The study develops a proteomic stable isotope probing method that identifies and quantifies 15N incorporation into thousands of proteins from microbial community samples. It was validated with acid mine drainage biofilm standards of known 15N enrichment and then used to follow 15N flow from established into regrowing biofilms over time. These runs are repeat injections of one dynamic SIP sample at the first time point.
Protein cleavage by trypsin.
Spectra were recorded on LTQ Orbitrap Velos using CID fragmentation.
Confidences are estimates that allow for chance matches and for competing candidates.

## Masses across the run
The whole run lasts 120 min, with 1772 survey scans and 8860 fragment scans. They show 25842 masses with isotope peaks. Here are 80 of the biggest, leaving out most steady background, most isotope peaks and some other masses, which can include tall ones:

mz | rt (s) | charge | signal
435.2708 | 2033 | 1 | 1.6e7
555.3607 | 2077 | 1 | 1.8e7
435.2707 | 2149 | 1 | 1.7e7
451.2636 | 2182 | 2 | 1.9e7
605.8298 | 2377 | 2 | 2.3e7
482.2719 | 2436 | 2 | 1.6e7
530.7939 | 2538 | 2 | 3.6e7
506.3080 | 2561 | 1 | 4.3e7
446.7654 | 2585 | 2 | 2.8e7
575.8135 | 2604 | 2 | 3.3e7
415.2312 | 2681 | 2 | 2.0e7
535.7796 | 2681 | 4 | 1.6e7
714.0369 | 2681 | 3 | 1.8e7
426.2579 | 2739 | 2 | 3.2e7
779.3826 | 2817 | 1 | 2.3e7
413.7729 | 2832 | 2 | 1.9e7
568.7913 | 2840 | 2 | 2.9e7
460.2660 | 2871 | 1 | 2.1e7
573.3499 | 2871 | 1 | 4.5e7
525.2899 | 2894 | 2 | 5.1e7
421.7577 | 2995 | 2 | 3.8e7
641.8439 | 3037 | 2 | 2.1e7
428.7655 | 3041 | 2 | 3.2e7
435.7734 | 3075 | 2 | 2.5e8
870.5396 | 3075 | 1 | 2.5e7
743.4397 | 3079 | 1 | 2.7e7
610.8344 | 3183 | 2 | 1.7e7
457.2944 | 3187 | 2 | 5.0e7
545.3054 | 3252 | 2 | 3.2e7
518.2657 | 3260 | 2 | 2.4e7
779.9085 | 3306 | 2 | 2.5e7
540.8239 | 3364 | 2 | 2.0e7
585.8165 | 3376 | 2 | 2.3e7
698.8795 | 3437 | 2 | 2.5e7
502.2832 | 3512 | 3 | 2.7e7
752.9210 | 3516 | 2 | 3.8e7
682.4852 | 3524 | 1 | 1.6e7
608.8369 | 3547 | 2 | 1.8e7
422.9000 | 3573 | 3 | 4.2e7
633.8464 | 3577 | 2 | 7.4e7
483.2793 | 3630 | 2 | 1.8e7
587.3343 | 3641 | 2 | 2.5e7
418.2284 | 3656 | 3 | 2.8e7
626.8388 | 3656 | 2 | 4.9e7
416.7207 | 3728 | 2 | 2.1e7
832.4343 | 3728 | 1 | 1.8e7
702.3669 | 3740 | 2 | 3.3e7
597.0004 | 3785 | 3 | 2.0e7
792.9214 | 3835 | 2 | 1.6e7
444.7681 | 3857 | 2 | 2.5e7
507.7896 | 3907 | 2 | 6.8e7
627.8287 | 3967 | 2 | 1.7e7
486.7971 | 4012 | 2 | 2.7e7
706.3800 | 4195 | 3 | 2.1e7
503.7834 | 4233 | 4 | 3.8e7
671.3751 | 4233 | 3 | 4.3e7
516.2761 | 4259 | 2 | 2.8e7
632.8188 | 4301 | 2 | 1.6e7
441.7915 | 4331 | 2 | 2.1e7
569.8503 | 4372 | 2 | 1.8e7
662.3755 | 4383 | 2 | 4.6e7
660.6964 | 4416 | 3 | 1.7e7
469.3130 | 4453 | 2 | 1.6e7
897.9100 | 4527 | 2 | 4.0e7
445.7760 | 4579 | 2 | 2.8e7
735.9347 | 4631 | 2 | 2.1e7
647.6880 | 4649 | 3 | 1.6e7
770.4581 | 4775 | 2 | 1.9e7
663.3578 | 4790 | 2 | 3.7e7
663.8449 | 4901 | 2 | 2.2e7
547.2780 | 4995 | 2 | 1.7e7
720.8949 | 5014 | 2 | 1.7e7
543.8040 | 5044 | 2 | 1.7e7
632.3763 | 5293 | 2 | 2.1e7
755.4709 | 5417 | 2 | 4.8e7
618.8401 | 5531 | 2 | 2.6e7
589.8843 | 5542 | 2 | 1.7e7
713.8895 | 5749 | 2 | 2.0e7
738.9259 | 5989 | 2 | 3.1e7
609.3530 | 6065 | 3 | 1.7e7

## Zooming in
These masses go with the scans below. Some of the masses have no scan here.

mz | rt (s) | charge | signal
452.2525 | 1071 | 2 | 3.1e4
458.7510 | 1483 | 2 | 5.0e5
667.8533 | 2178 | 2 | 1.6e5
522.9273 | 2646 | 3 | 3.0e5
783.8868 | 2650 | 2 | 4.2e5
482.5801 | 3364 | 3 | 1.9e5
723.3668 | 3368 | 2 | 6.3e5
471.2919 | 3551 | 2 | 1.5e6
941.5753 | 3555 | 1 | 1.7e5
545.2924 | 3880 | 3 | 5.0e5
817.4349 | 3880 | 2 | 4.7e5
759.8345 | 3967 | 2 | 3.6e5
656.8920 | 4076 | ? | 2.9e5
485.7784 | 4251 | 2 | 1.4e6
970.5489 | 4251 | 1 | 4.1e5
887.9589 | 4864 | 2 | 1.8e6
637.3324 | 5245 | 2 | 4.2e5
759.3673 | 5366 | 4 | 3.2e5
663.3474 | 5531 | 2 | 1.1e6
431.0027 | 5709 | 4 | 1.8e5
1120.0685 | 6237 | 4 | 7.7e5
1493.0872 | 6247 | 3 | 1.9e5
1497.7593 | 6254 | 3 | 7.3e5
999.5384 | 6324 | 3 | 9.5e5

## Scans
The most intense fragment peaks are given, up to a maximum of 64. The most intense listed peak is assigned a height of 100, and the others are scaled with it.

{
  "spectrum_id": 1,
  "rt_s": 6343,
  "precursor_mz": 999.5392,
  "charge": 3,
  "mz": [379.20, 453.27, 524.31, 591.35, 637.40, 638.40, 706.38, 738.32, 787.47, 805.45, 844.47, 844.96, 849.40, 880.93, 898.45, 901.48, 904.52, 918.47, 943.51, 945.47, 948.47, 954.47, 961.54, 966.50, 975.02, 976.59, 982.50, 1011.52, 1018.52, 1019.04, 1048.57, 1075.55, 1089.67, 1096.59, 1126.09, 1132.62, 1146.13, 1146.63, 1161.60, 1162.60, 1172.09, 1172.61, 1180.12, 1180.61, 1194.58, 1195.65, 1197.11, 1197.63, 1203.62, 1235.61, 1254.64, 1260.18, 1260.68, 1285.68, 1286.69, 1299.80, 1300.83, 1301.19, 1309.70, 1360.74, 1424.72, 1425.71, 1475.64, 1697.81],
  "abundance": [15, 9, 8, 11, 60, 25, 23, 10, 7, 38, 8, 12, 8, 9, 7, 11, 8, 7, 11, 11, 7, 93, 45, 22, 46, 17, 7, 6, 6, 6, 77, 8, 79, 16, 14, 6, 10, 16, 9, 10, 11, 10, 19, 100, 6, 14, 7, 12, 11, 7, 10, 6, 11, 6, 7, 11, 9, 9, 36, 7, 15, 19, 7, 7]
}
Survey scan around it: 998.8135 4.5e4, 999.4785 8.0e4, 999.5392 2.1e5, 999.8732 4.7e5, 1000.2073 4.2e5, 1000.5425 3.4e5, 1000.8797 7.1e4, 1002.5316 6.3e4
Possible peptides: not identified

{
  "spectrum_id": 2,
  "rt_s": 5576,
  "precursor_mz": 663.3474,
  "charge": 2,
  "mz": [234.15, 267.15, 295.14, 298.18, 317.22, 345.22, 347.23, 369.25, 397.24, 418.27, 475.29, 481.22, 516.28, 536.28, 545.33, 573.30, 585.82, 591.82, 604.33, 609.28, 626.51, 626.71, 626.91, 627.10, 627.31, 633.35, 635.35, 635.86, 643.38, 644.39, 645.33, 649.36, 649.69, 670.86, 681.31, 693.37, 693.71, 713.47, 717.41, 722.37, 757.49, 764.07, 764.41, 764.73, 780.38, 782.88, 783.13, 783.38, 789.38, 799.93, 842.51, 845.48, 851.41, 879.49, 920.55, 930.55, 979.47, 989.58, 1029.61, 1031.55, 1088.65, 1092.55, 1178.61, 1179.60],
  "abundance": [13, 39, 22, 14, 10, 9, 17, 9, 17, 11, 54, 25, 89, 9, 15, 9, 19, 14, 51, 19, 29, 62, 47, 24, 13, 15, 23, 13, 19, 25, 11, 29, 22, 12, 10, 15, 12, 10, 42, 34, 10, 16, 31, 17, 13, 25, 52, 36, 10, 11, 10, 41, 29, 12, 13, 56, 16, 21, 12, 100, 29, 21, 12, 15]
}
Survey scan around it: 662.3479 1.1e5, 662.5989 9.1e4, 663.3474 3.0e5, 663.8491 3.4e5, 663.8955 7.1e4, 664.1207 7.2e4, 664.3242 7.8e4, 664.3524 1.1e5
Possible peptides:
1. FFWQLEGALSK (confident)
Marked peaks: 1031.55 y9 | 516.28 y9^2+ | 475.29 y5 | 604.33 y6 | 717.41 y7 | 845.48 y8 | 267.15 a2 | 722.37 b5 | 851.41 b6 | 481.22 b3 | 295.14 b2 | 1092.55 b9 | 609.28 b4 | 347.23 y3 | 979.47 b8 | 234.15 y2 | 418.27 y4

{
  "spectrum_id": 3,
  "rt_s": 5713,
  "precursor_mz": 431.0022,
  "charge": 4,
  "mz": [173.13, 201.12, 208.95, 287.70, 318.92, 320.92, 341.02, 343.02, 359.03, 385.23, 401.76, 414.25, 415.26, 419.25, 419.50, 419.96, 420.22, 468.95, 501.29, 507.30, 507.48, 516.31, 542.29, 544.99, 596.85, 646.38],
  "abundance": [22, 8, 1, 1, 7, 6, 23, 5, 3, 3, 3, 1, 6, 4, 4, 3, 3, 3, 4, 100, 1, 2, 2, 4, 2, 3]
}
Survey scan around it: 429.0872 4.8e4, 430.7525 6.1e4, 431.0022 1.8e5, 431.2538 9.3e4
Possible peptides:
1. SIDLVFKDLDKLVSK selected as M+1 (confident)
Marked peaks: 507.30 y13^3+ | 173.13 a2 | 201.12 b2 | 544.99 y14^3+ | 401.76 y7^2+ | 646.38 y11^2+ | 468.95 y12^3+ | 596.85 y10^2+ | 287.70 y5^2+

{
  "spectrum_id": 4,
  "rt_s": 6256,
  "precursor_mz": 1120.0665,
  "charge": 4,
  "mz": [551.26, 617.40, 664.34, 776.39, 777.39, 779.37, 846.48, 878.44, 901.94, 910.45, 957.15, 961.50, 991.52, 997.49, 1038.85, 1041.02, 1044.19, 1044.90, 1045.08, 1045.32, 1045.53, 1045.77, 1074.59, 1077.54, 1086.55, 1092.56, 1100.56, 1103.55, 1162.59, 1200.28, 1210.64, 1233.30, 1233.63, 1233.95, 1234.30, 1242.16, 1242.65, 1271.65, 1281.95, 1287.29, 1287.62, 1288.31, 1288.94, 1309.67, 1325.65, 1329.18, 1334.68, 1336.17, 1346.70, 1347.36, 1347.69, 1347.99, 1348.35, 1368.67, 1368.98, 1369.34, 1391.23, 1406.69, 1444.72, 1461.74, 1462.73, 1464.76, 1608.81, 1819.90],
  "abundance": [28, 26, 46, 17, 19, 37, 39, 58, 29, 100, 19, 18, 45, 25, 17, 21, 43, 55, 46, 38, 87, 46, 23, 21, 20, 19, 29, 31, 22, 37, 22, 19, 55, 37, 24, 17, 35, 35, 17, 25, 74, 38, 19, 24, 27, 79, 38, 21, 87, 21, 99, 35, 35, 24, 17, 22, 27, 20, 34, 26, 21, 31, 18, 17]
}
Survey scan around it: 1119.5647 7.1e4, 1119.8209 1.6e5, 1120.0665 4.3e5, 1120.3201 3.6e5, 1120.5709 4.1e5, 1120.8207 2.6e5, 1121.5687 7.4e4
Possible peptides:
1. LGEHNIDVLEGNEQFINAAKIITHPNFNGN(deam)TLDNDIMLIK selected as M+1 (leaning)
2. LGEHNIDVLEGNEQ(deam)FINAAKIITHPNFN(deam)GNTLDNDIMLIK (doubtful)
Marked peaks, taking the likeliest candidate: 910.45 y16^2+ | 1347.69 y12 | 1329.18 b24^2+ | 1287.62 b35^3+ 13C | 878.44 b8 | 1233.63 y22-17^2+ | 664.34 b6 | 991.52 b9 | 846.48 y7 | 1334.68 y24^2+ | 779.37 b7 | 1200.28 y32^3+ | 1271.65 y34^3+ | 1444.72 y13-17 | 1464.76 y26^2+ | 1103.55 b10-17 | 1100.56 y29^3+ | 901.94 y16-17^2+ | 551.26 b5 | 1391.23 y25^2+ | 617.40 y5 | 1461.74 y13 | 997.49 b18^2+ | 1287.29 b35^3+ | 1368.67 b37^3+ | 1074.59 y9 | 1162.59 y31^3+ | 1347.36 y36^3+ | 1077.54 y19-17^2+ | 1233.30 y33^3+ | 1608.81 y14 | 961.50 y8 | 1242.16 y22^2+ | 1819.90 y16

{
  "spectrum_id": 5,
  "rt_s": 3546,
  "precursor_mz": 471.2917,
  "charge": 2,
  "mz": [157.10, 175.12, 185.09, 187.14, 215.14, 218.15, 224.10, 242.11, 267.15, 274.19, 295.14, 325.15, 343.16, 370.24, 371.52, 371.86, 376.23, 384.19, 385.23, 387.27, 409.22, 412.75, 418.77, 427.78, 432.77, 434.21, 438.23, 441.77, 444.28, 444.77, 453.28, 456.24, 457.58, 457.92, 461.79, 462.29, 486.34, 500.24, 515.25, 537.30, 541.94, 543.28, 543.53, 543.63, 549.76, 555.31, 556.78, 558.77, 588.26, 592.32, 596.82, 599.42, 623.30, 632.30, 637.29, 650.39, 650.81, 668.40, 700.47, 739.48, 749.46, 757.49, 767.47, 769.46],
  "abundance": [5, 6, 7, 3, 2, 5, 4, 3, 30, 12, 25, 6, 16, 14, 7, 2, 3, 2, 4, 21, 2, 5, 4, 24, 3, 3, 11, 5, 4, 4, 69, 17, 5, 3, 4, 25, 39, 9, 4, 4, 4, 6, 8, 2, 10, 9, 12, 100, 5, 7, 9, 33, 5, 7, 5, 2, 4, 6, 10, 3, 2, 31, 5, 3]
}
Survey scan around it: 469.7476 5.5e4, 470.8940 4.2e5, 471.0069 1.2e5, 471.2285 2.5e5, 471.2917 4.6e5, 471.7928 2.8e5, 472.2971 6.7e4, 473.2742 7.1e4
Possible peptides:
1. SPGTLVLVR (confident)
Marked peaks: 486.34 y4 | 599.42 y5 | 757.49 y7 | 462.29 p-18^2+ | 427.78 y8^2+ | 387.27 y3 | 456.24 b5 | 343.16 b4 | 370.24 y3-17 | 274.19 y2 | 438.23 b5-18 | 700.47 y6 | 555.31 b6 | 185.09 b2 | 175.12 y1 | 668.40 b7 | 325.15 b4-18 | 157.10 a2 | 767.47 b8 | 537.30 b6-18 | 418.77 y8-18^2+ | 224.10 b3-18 | 739.48 y7-18 | 242.11 b3 | 187.14 TL-28 internal | 215.14 TL internal | 749.46 b8-18 | 650.39 b7-18

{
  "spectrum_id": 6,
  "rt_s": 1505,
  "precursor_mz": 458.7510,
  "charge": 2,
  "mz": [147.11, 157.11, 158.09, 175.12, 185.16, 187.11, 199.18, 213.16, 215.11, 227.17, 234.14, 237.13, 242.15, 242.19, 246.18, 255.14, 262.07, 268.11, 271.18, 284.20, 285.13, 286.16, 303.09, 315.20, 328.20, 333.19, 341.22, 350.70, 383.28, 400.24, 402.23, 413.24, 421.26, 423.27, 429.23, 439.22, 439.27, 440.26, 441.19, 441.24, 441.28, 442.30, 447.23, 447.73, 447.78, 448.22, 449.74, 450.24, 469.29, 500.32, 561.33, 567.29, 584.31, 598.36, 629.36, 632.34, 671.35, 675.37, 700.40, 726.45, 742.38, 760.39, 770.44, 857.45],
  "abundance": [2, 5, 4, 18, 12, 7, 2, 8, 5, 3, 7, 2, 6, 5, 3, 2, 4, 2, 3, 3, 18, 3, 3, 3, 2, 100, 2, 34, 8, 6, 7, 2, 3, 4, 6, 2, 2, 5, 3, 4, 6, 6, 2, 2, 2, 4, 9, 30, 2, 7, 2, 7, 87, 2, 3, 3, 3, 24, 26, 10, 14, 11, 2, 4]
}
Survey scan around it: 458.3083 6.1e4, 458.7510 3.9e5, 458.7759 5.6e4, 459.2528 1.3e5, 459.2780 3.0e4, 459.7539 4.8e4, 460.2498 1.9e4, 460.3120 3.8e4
Possible peptides:
1. RQALDSAR (confident)
Marked peaks: 333.19 y3 | 584.31 b5 | 450.24 p-17^2+ | 175.12 y1 | 742.38 b7 | 760.39 y7 | 449.74 p-18^2+ | 567.29 b5-17 | 157.11 y1-18 | 158.09 y1-17 | 448.22 y4 | 632.34 y6 | 671.35 b6 | 469.29 b4

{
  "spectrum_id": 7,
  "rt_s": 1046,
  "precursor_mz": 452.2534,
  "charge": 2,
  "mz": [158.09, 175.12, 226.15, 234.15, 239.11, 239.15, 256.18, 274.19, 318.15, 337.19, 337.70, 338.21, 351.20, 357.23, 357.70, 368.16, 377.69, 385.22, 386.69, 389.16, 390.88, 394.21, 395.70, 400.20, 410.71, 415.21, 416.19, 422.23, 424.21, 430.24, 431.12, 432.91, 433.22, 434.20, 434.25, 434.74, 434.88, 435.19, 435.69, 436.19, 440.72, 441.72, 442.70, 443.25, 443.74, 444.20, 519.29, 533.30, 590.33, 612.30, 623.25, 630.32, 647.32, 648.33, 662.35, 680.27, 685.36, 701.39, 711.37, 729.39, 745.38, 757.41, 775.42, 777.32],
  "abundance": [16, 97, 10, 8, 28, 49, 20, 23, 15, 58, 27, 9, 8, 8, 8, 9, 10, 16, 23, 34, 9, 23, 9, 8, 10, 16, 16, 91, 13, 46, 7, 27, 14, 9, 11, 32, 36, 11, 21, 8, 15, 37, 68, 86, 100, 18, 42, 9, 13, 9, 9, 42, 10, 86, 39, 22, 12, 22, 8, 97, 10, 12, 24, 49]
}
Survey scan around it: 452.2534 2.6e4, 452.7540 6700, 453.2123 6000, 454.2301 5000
Possible peptides: none found

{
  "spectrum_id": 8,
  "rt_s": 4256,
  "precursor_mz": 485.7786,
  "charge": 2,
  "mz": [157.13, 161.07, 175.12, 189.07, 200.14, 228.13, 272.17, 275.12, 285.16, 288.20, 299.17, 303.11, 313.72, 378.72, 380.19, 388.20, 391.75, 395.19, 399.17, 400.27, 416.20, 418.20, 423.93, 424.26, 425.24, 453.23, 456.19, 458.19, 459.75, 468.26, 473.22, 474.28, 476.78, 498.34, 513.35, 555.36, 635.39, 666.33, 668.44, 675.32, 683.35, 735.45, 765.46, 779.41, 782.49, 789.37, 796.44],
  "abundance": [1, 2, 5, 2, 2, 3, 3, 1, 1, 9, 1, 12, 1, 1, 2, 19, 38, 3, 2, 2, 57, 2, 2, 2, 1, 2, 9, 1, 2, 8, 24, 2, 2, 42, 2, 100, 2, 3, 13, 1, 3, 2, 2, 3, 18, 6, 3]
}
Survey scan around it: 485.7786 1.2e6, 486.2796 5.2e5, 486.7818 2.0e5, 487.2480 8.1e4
Possible peptides:
1. GMNLGPILR (confident)
Marked peaks: 555.36 y5 | 416.20 b4 | 498.34 y4 | 391.75 y7^2+ | 473.22 b5 | 388.20 a4 | 782.49 y7 | 668.44 y6 | 303.11 b3 | 288.20 y2 | 456.19 b5-17 | 175.12 y1 | 796.44 b8 | 666.33 b7-17 | 683.35 b7 | 779.41 b8-17 | 228.13 NL internal | 765.46 y7-17 | 161.07 a2 | 200.14 NL-28 internal | 189.07 b2 | 476.78 p-18^2+ | 399.17 b4-17 | 285.16 NLG internal | 275.12 a3

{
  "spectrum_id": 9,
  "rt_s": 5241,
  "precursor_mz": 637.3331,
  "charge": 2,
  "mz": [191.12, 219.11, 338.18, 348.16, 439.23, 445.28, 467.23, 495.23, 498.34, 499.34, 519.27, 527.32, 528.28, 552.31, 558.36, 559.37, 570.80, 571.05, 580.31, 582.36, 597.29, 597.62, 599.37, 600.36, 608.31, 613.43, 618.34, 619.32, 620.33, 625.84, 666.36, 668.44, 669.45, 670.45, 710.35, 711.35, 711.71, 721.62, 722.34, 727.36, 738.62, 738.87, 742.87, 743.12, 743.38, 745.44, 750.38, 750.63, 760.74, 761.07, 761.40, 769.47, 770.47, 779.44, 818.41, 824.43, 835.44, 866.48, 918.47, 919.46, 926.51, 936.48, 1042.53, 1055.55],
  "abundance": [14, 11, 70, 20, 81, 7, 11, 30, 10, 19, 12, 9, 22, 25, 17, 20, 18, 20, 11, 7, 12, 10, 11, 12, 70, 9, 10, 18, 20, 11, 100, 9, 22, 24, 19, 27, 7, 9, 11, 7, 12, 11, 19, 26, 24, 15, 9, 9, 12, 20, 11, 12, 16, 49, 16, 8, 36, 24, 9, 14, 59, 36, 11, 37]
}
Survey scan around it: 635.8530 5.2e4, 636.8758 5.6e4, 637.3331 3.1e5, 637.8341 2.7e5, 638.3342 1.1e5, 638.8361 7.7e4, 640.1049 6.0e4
Possible peptides:
1. AFEFINLTYR (confident)
Marked peaks: 666.36 y5 | 439.23 y3 | 608.31 b5 | 338.18 y2 | 926.51 y7 | 779.44 y6 | 1055.55 y8 | 835.44 b7 | 936.48 b8 | 495.23 b4 | 552.31 y4 | 528.28 y8^2+ | 348.16 b3 | 818.41 b7-17 | 191.12 a2 | 919.46 b8-17 | 519.27 y8-18^2+ | 219.11 b2 | 467.23 a4 | 580.31 a5 | 722.34 b6 | 918.47 b8-18

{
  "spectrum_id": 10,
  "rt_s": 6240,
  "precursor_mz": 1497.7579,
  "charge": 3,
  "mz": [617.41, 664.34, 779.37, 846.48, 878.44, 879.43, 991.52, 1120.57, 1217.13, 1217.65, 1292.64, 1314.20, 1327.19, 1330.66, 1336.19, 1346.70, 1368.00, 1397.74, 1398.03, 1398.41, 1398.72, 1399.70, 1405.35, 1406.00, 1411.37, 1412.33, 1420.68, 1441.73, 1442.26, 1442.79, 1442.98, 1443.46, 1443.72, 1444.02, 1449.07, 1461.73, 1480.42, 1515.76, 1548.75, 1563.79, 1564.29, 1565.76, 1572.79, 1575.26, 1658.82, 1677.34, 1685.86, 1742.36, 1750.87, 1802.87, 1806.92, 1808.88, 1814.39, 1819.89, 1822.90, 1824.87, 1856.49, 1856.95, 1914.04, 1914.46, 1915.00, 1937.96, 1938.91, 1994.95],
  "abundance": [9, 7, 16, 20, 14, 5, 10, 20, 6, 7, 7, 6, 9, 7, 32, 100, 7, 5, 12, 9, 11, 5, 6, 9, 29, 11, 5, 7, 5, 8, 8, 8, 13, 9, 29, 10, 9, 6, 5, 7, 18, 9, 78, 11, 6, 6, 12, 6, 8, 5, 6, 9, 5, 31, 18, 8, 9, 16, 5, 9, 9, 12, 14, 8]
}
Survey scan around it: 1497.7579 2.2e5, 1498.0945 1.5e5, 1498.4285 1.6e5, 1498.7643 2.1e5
Possible peptides:
1. LGEHNIDVLEGNEQFINAAKIITH(ox)PNFNGNTLDNDIMLIK (tentative)
2. LGEHNIDVLEGNEQFINAAKIITHP(ox)NFNGNTLDNDIMLIK (doubtful)
Marked peaks, taking the likeliest candidate: 1346.70 y12 | 1120.57 b10 | 846.48 y7 | 1564.29 b28-18^2+ | 779.37 b7 | 1856.95 y33^2+ | 878.44 b8 | 1443.72 y13-17 | 991.52 b9 | 1808.88 b16 | 617.41 y5 | 1914.46 y34^2+ | 1750.87 y31^2+ | 664.34 b6 | 1677.34 y30-18^2+ | 1742.36 y31-17^2+ | 1658.82 b30^2+ | 1420.68 b13 | 1814.39 b33-18^2+

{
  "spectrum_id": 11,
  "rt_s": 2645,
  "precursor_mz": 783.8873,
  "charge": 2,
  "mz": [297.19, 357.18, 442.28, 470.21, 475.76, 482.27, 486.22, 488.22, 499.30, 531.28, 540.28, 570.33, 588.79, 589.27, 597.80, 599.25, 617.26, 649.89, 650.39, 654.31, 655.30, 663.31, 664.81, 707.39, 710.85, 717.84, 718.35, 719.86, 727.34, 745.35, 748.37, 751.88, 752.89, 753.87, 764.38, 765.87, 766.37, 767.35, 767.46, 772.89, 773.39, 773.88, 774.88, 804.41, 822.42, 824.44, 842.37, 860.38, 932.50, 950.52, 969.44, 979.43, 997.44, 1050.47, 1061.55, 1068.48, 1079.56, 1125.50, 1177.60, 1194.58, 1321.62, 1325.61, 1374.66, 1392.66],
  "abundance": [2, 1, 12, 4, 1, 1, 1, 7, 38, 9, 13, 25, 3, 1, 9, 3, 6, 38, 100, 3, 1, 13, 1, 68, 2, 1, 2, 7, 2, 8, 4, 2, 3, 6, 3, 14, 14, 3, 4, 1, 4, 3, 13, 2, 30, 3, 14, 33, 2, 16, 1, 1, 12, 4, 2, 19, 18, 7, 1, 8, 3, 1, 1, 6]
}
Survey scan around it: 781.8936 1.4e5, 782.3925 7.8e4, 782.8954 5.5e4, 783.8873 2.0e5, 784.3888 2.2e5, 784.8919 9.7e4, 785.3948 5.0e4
Possible peptides:
1. AGLMDEKDHAGPVAR (confident)
Marked peaks: 707.39 y7 | 499.30 y5 | 860.38 b8 | 822.42 y8 | 570.33 y6 | 1068.48 b10 | 1079.56 y10 | 950.52 y9 | 842.37 b8-18 | 774.88 p-18^2+ | 663.31 y12^2+ | 540.28 y10^2+ | 997.44 b9 | 442.28 y4 | 597.80 y11^2+ | 531.28 y10-18^2+ | 745.35 b7 | 1194.58 y11 | 1125.50 b11 | 719.86 y13^2+ | 488.22 b5 | 1392.66 b14 | 617.26 b6 | 470.21 b5-18 | 748.37 y14^2+ | 1050.47 b10-18 | 654.31 y12-18^2+ | 1321.62 b13 | 588.79 y11-18^2+ | 599.25 b6-18 | 1061.55 y10-18 | 804.41 y8-18 | 727.34 b7-18 | 710.85 y13-18^2+ | 932.50 y9-18 | 475.76 y9^2+ | 1325.61 y12 | 969.44 a9 | 979.43 b9-18 | 482.27 y5-17

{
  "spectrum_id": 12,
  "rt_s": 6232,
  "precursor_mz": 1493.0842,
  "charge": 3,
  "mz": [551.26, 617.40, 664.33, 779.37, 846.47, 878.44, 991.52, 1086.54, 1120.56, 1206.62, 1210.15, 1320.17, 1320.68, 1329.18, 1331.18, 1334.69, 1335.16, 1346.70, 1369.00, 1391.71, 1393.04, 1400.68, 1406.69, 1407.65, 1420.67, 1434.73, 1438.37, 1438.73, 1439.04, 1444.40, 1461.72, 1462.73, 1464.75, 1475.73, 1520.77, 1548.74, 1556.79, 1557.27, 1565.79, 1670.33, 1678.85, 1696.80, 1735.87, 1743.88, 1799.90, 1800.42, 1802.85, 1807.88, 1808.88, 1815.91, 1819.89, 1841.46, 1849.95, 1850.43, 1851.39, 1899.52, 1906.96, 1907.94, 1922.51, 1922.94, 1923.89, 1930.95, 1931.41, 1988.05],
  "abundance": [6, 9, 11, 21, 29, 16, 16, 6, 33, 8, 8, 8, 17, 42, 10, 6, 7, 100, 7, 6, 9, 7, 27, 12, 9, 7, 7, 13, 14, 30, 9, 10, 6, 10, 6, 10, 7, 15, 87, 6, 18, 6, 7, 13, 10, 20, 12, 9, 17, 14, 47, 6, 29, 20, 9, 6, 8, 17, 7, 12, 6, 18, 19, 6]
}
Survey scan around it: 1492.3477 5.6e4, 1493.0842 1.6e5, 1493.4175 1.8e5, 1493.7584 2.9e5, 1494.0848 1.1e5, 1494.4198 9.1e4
Possible peptides:
1. LGEHNIDVLEGNEQFINAAKIITHPNFN(deam)GNTLDNDIMLIK selected as M+1 (fairly confident)
Marked peaks: 1346.70 y12 | 1565.79 b28^2+ | 1819.89 y16 | 1329.18 b24^2+ | 1120.56 b10 | 846.47 y7 | 779.37 b7 | 1678.85 y30^2+ | 1808.88 b16 | 1320.68 b24-17^2+ | 878.44 b8 | 991.52 b9 | 1557.27 b28-17^2+ | 1815.91 b33^2+ | 1802.85 y16-17 | 1922.94 b17 | 664.33 b6 | 1548.74 b14 | 1462.73 y13 13C | 1799.90 y32^2+ | 617.40 y5 | 1461.72 y13 | 1393.04 y37^3+ | 1420.67 b13 | 1320.17 b24-18^2+ | 1906.96 y34^2+ | 1206.62 y21^2+ | 1210.15 b22^2+ | 1434.73 b26^2+ | 1556.79 b28-18^2+ | 551.26 b5 | 1334.69 y24^2+ | 1670.33 y30-17^2+ | 1464.75 y26^2+

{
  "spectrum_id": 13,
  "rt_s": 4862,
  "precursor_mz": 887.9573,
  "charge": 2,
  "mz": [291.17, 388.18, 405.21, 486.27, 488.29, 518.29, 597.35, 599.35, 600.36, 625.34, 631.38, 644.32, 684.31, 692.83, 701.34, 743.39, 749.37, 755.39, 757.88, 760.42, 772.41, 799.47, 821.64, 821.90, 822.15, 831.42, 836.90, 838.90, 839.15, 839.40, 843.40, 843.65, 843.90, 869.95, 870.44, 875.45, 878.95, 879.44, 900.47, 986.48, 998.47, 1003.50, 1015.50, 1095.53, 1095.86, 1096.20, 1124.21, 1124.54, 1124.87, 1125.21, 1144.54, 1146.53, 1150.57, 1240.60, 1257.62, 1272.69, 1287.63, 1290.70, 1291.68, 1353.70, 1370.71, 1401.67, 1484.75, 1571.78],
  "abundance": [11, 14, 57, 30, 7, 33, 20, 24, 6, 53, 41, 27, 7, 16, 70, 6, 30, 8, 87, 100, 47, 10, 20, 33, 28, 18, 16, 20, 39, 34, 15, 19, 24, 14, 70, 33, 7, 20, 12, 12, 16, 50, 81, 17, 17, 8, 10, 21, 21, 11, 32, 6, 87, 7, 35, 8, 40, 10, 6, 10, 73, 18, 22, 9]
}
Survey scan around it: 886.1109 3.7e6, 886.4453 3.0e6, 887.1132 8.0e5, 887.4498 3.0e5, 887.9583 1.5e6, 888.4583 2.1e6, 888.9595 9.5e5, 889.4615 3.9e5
Possible peptides:
1. LFLNHFQDELINSGK (tentative)
2. IFLNHFQDELINSGK (tentative)
Marked peaks, taking the likeliest candidate: 760.42 y7 | 757.88 y13^2+ | 1150.57 y10 | 1015.50 b8 | 1370.71 b11 | 701.34 y12^2+ | 405.21 y4 | 625.34 b5 | 1003.50 y9 | 772.41 b6 | 631.38 y6 | 1287.63 y11 | 1257.62 b10 | 875.45 y8 | 518.29 y5 | 1144.54 b9 | 749.37 y13-17^2+ | 644.32 y11^2+ | 1484.75 b12 | 879.44 p-17^2+ | 597.35 a5 | 831.42 y14^2+ | 1401.67 y12 | 692.83 y12-17^2+ | 998.47 b8-17 | 388.18 y4-17 | 986.48 y9-17 | 900.47 b7 | 291.17 y3 | 1571.78 b13 | 755.39 b6-17 | 488.29 b4 | 1240.60 b10-17 | 878.95 p-18^2+ | 743.39 y7-17

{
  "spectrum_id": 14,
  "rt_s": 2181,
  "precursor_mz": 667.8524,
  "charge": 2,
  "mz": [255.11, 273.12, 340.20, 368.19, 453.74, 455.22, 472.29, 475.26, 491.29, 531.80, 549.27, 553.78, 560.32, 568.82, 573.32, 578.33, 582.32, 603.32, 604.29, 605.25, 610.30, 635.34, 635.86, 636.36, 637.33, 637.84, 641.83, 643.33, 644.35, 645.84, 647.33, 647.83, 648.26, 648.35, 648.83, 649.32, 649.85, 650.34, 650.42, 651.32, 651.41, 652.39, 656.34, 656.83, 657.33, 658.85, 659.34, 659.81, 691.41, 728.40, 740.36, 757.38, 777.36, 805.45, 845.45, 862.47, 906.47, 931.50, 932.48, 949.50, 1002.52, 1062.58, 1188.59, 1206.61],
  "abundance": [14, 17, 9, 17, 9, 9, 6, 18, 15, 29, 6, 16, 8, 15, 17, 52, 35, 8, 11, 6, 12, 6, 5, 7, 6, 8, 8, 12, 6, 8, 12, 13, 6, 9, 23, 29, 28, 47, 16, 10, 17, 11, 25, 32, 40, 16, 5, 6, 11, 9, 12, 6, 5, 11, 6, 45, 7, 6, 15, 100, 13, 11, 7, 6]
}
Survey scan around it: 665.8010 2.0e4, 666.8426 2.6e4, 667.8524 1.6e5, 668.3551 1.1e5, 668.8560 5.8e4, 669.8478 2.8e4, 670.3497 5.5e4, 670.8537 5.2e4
Possible peptides:
1. GNTISGNISSTRK (confident)
Marked peaks: 949.50 y9 | 578.33 y5 | 862.47 y8 | 582.32 y11^2+ | 531.80 y10^2+ | 475.26 y9^2+ | 273.12 b3 | 573.32 y11-18^2+ | 368.19 b4-18 | 658.85 p-18^2+ | 932.48 y9-17 | 491.29 y4 | 255.11 b3-18 | 740.36 b8-17 | 805.45 y7 | 691.41 y6 | 455.22 b5-18 | 560.32 y5-18 | 1188.59 b12 | 845.45 y8-17 | 757.38 b8 | 931.50 y9-18 | 659.34 p-17^2+

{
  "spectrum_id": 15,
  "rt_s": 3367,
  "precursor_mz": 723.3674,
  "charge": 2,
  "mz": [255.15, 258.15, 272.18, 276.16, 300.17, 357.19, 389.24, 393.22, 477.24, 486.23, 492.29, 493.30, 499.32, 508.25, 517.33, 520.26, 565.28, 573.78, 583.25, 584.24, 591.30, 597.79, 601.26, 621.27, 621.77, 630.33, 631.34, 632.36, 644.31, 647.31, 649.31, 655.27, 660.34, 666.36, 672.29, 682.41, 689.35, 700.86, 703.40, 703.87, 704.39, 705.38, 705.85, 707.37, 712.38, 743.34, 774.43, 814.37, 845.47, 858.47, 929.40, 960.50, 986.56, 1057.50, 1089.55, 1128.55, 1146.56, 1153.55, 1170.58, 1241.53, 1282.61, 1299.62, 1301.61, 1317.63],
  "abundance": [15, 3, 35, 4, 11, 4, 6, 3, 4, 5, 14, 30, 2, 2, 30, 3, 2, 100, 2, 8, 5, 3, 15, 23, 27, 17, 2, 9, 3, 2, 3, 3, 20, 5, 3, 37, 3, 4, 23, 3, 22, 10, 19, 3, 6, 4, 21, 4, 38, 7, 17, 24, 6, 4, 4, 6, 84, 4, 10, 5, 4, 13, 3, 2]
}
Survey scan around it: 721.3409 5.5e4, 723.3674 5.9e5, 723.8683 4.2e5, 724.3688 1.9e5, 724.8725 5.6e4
Possible peptides:
1. WIGEN(deam)AAADKIEK (confident)
Marked peaks: 573.78 y11^2+ | 1146.56 y11 | 845.47 y8 | 272.18 a2 | 517.33 y4 | 960.50 y9 | 703.40 y6 | 774.43 y7 | 630.33 y12^2+ | 929.40 b9 | 601.26 b5 | 1299.62 b12 | 300.17 b2 | 1170.58 b11 | 632.36 y5 | 584.24 b5-17 | 1128.55 y11-18 | 389.24 y3 | 486.23 b4 | 814.37 b8 | 1089.55 y10 | 357.19 b3 | 743.34 b7 | 1057.50 b10 | 1153.55 b11-17 | 276.16 y2 | 644.31 a6 | 672.29 b6 | 655.27 b6-17 | 258.15 y2-18 | 583.25 b5-18 | 499.32 y4-18

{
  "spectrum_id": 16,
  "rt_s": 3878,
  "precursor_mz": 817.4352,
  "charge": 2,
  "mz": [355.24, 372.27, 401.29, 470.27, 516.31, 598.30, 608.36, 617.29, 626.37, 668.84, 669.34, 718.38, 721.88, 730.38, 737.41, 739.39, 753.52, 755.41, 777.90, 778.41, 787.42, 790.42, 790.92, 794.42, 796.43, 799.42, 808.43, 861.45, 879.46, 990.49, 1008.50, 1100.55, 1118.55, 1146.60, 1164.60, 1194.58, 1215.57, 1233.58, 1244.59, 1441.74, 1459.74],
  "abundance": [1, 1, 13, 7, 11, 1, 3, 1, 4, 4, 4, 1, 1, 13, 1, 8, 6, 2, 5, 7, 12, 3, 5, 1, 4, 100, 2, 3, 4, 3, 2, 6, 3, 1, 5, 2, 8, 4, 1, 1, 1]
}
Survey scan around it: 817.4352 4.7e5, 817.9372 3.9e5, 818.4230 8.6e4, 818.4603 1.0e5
Possible peptides:
1. VVRDRESFEDLIR (confident)
Marked peaks: 401.29 y3 | 730.38 b12^2+ | 516.31 y4 | 1215.57 b10-18 | 470.27 b4 | 1100.55 b9-18 | 1164.60 y9 | 879.46 y7 | 1233.58 b10 | 626.37 b5 | 1118.55 b9 | 608.36 b5-18 | 990.49 y8-18 | 861.45 y7-18 | 1008.50 y8 | 755.41 b6 | 808.43 p-18^2+ | 355.24 b3 | 737.41 b6-18 | 1146.60 y9-18 | 1459.74 b12 | 617.29 b10^2+ | 1441.74 b12-18

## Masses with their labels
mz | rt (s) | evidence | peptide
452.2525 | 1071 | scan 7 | not assigned
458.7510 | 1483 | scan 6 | RQALDSAR
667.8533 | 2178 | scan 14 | GNTISGNISSTRK
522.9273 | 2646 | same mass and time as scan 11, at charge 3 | AGLMDEKDHAGPVAR
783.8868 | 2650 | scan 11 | AGLMDEKDHAGPVAR
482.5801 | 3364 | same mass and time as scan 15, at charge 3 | WIGEN(deam)AAADKIEK
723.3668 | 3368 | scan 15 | WIGEN(deam)AAADKIEK
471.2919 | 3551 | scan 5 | SPGTLVLVR
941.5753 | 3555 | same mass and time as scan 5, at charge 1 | SPGTLVLVR
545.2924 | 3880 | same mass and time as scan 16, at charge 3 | VVRDRESFEDLIR
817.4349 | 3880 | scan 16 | VVRDRESFEDLIR
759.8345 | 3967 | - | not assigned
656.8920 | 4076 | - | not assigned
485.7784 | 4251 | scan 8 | GMNLGPILR
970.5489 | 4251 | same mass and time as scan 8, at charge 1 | GMNLGPILR
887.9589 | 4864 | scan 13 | LFLNHFQDELINSGK (I or L uncertain)
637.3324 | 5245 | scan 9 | AFEFINLTYR
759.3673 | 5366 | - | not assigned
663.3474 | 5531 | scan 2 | FFWQLEGALSK
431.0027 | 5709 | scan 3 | SIDLVFKDLDKLVSK selected as M+1
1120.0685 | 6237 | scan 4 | LGEHNIDVLEGNEQFINAAKIITHPNFNGN(deam)TLDNDIMLIK selected as M+1 (modification uncertain)
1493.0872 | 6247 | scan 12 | LGEHNIDVLEGNEQFINAAKIITHPNFN(deam)GNTLDNDIMLIK selected as M+1
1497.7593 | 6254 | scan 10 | LGEHNIDVLEGNEQFINAAKIITH(ox)PNFNGNTLDNDIMLIK (site uncertain)
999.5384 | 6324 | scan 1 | not assigned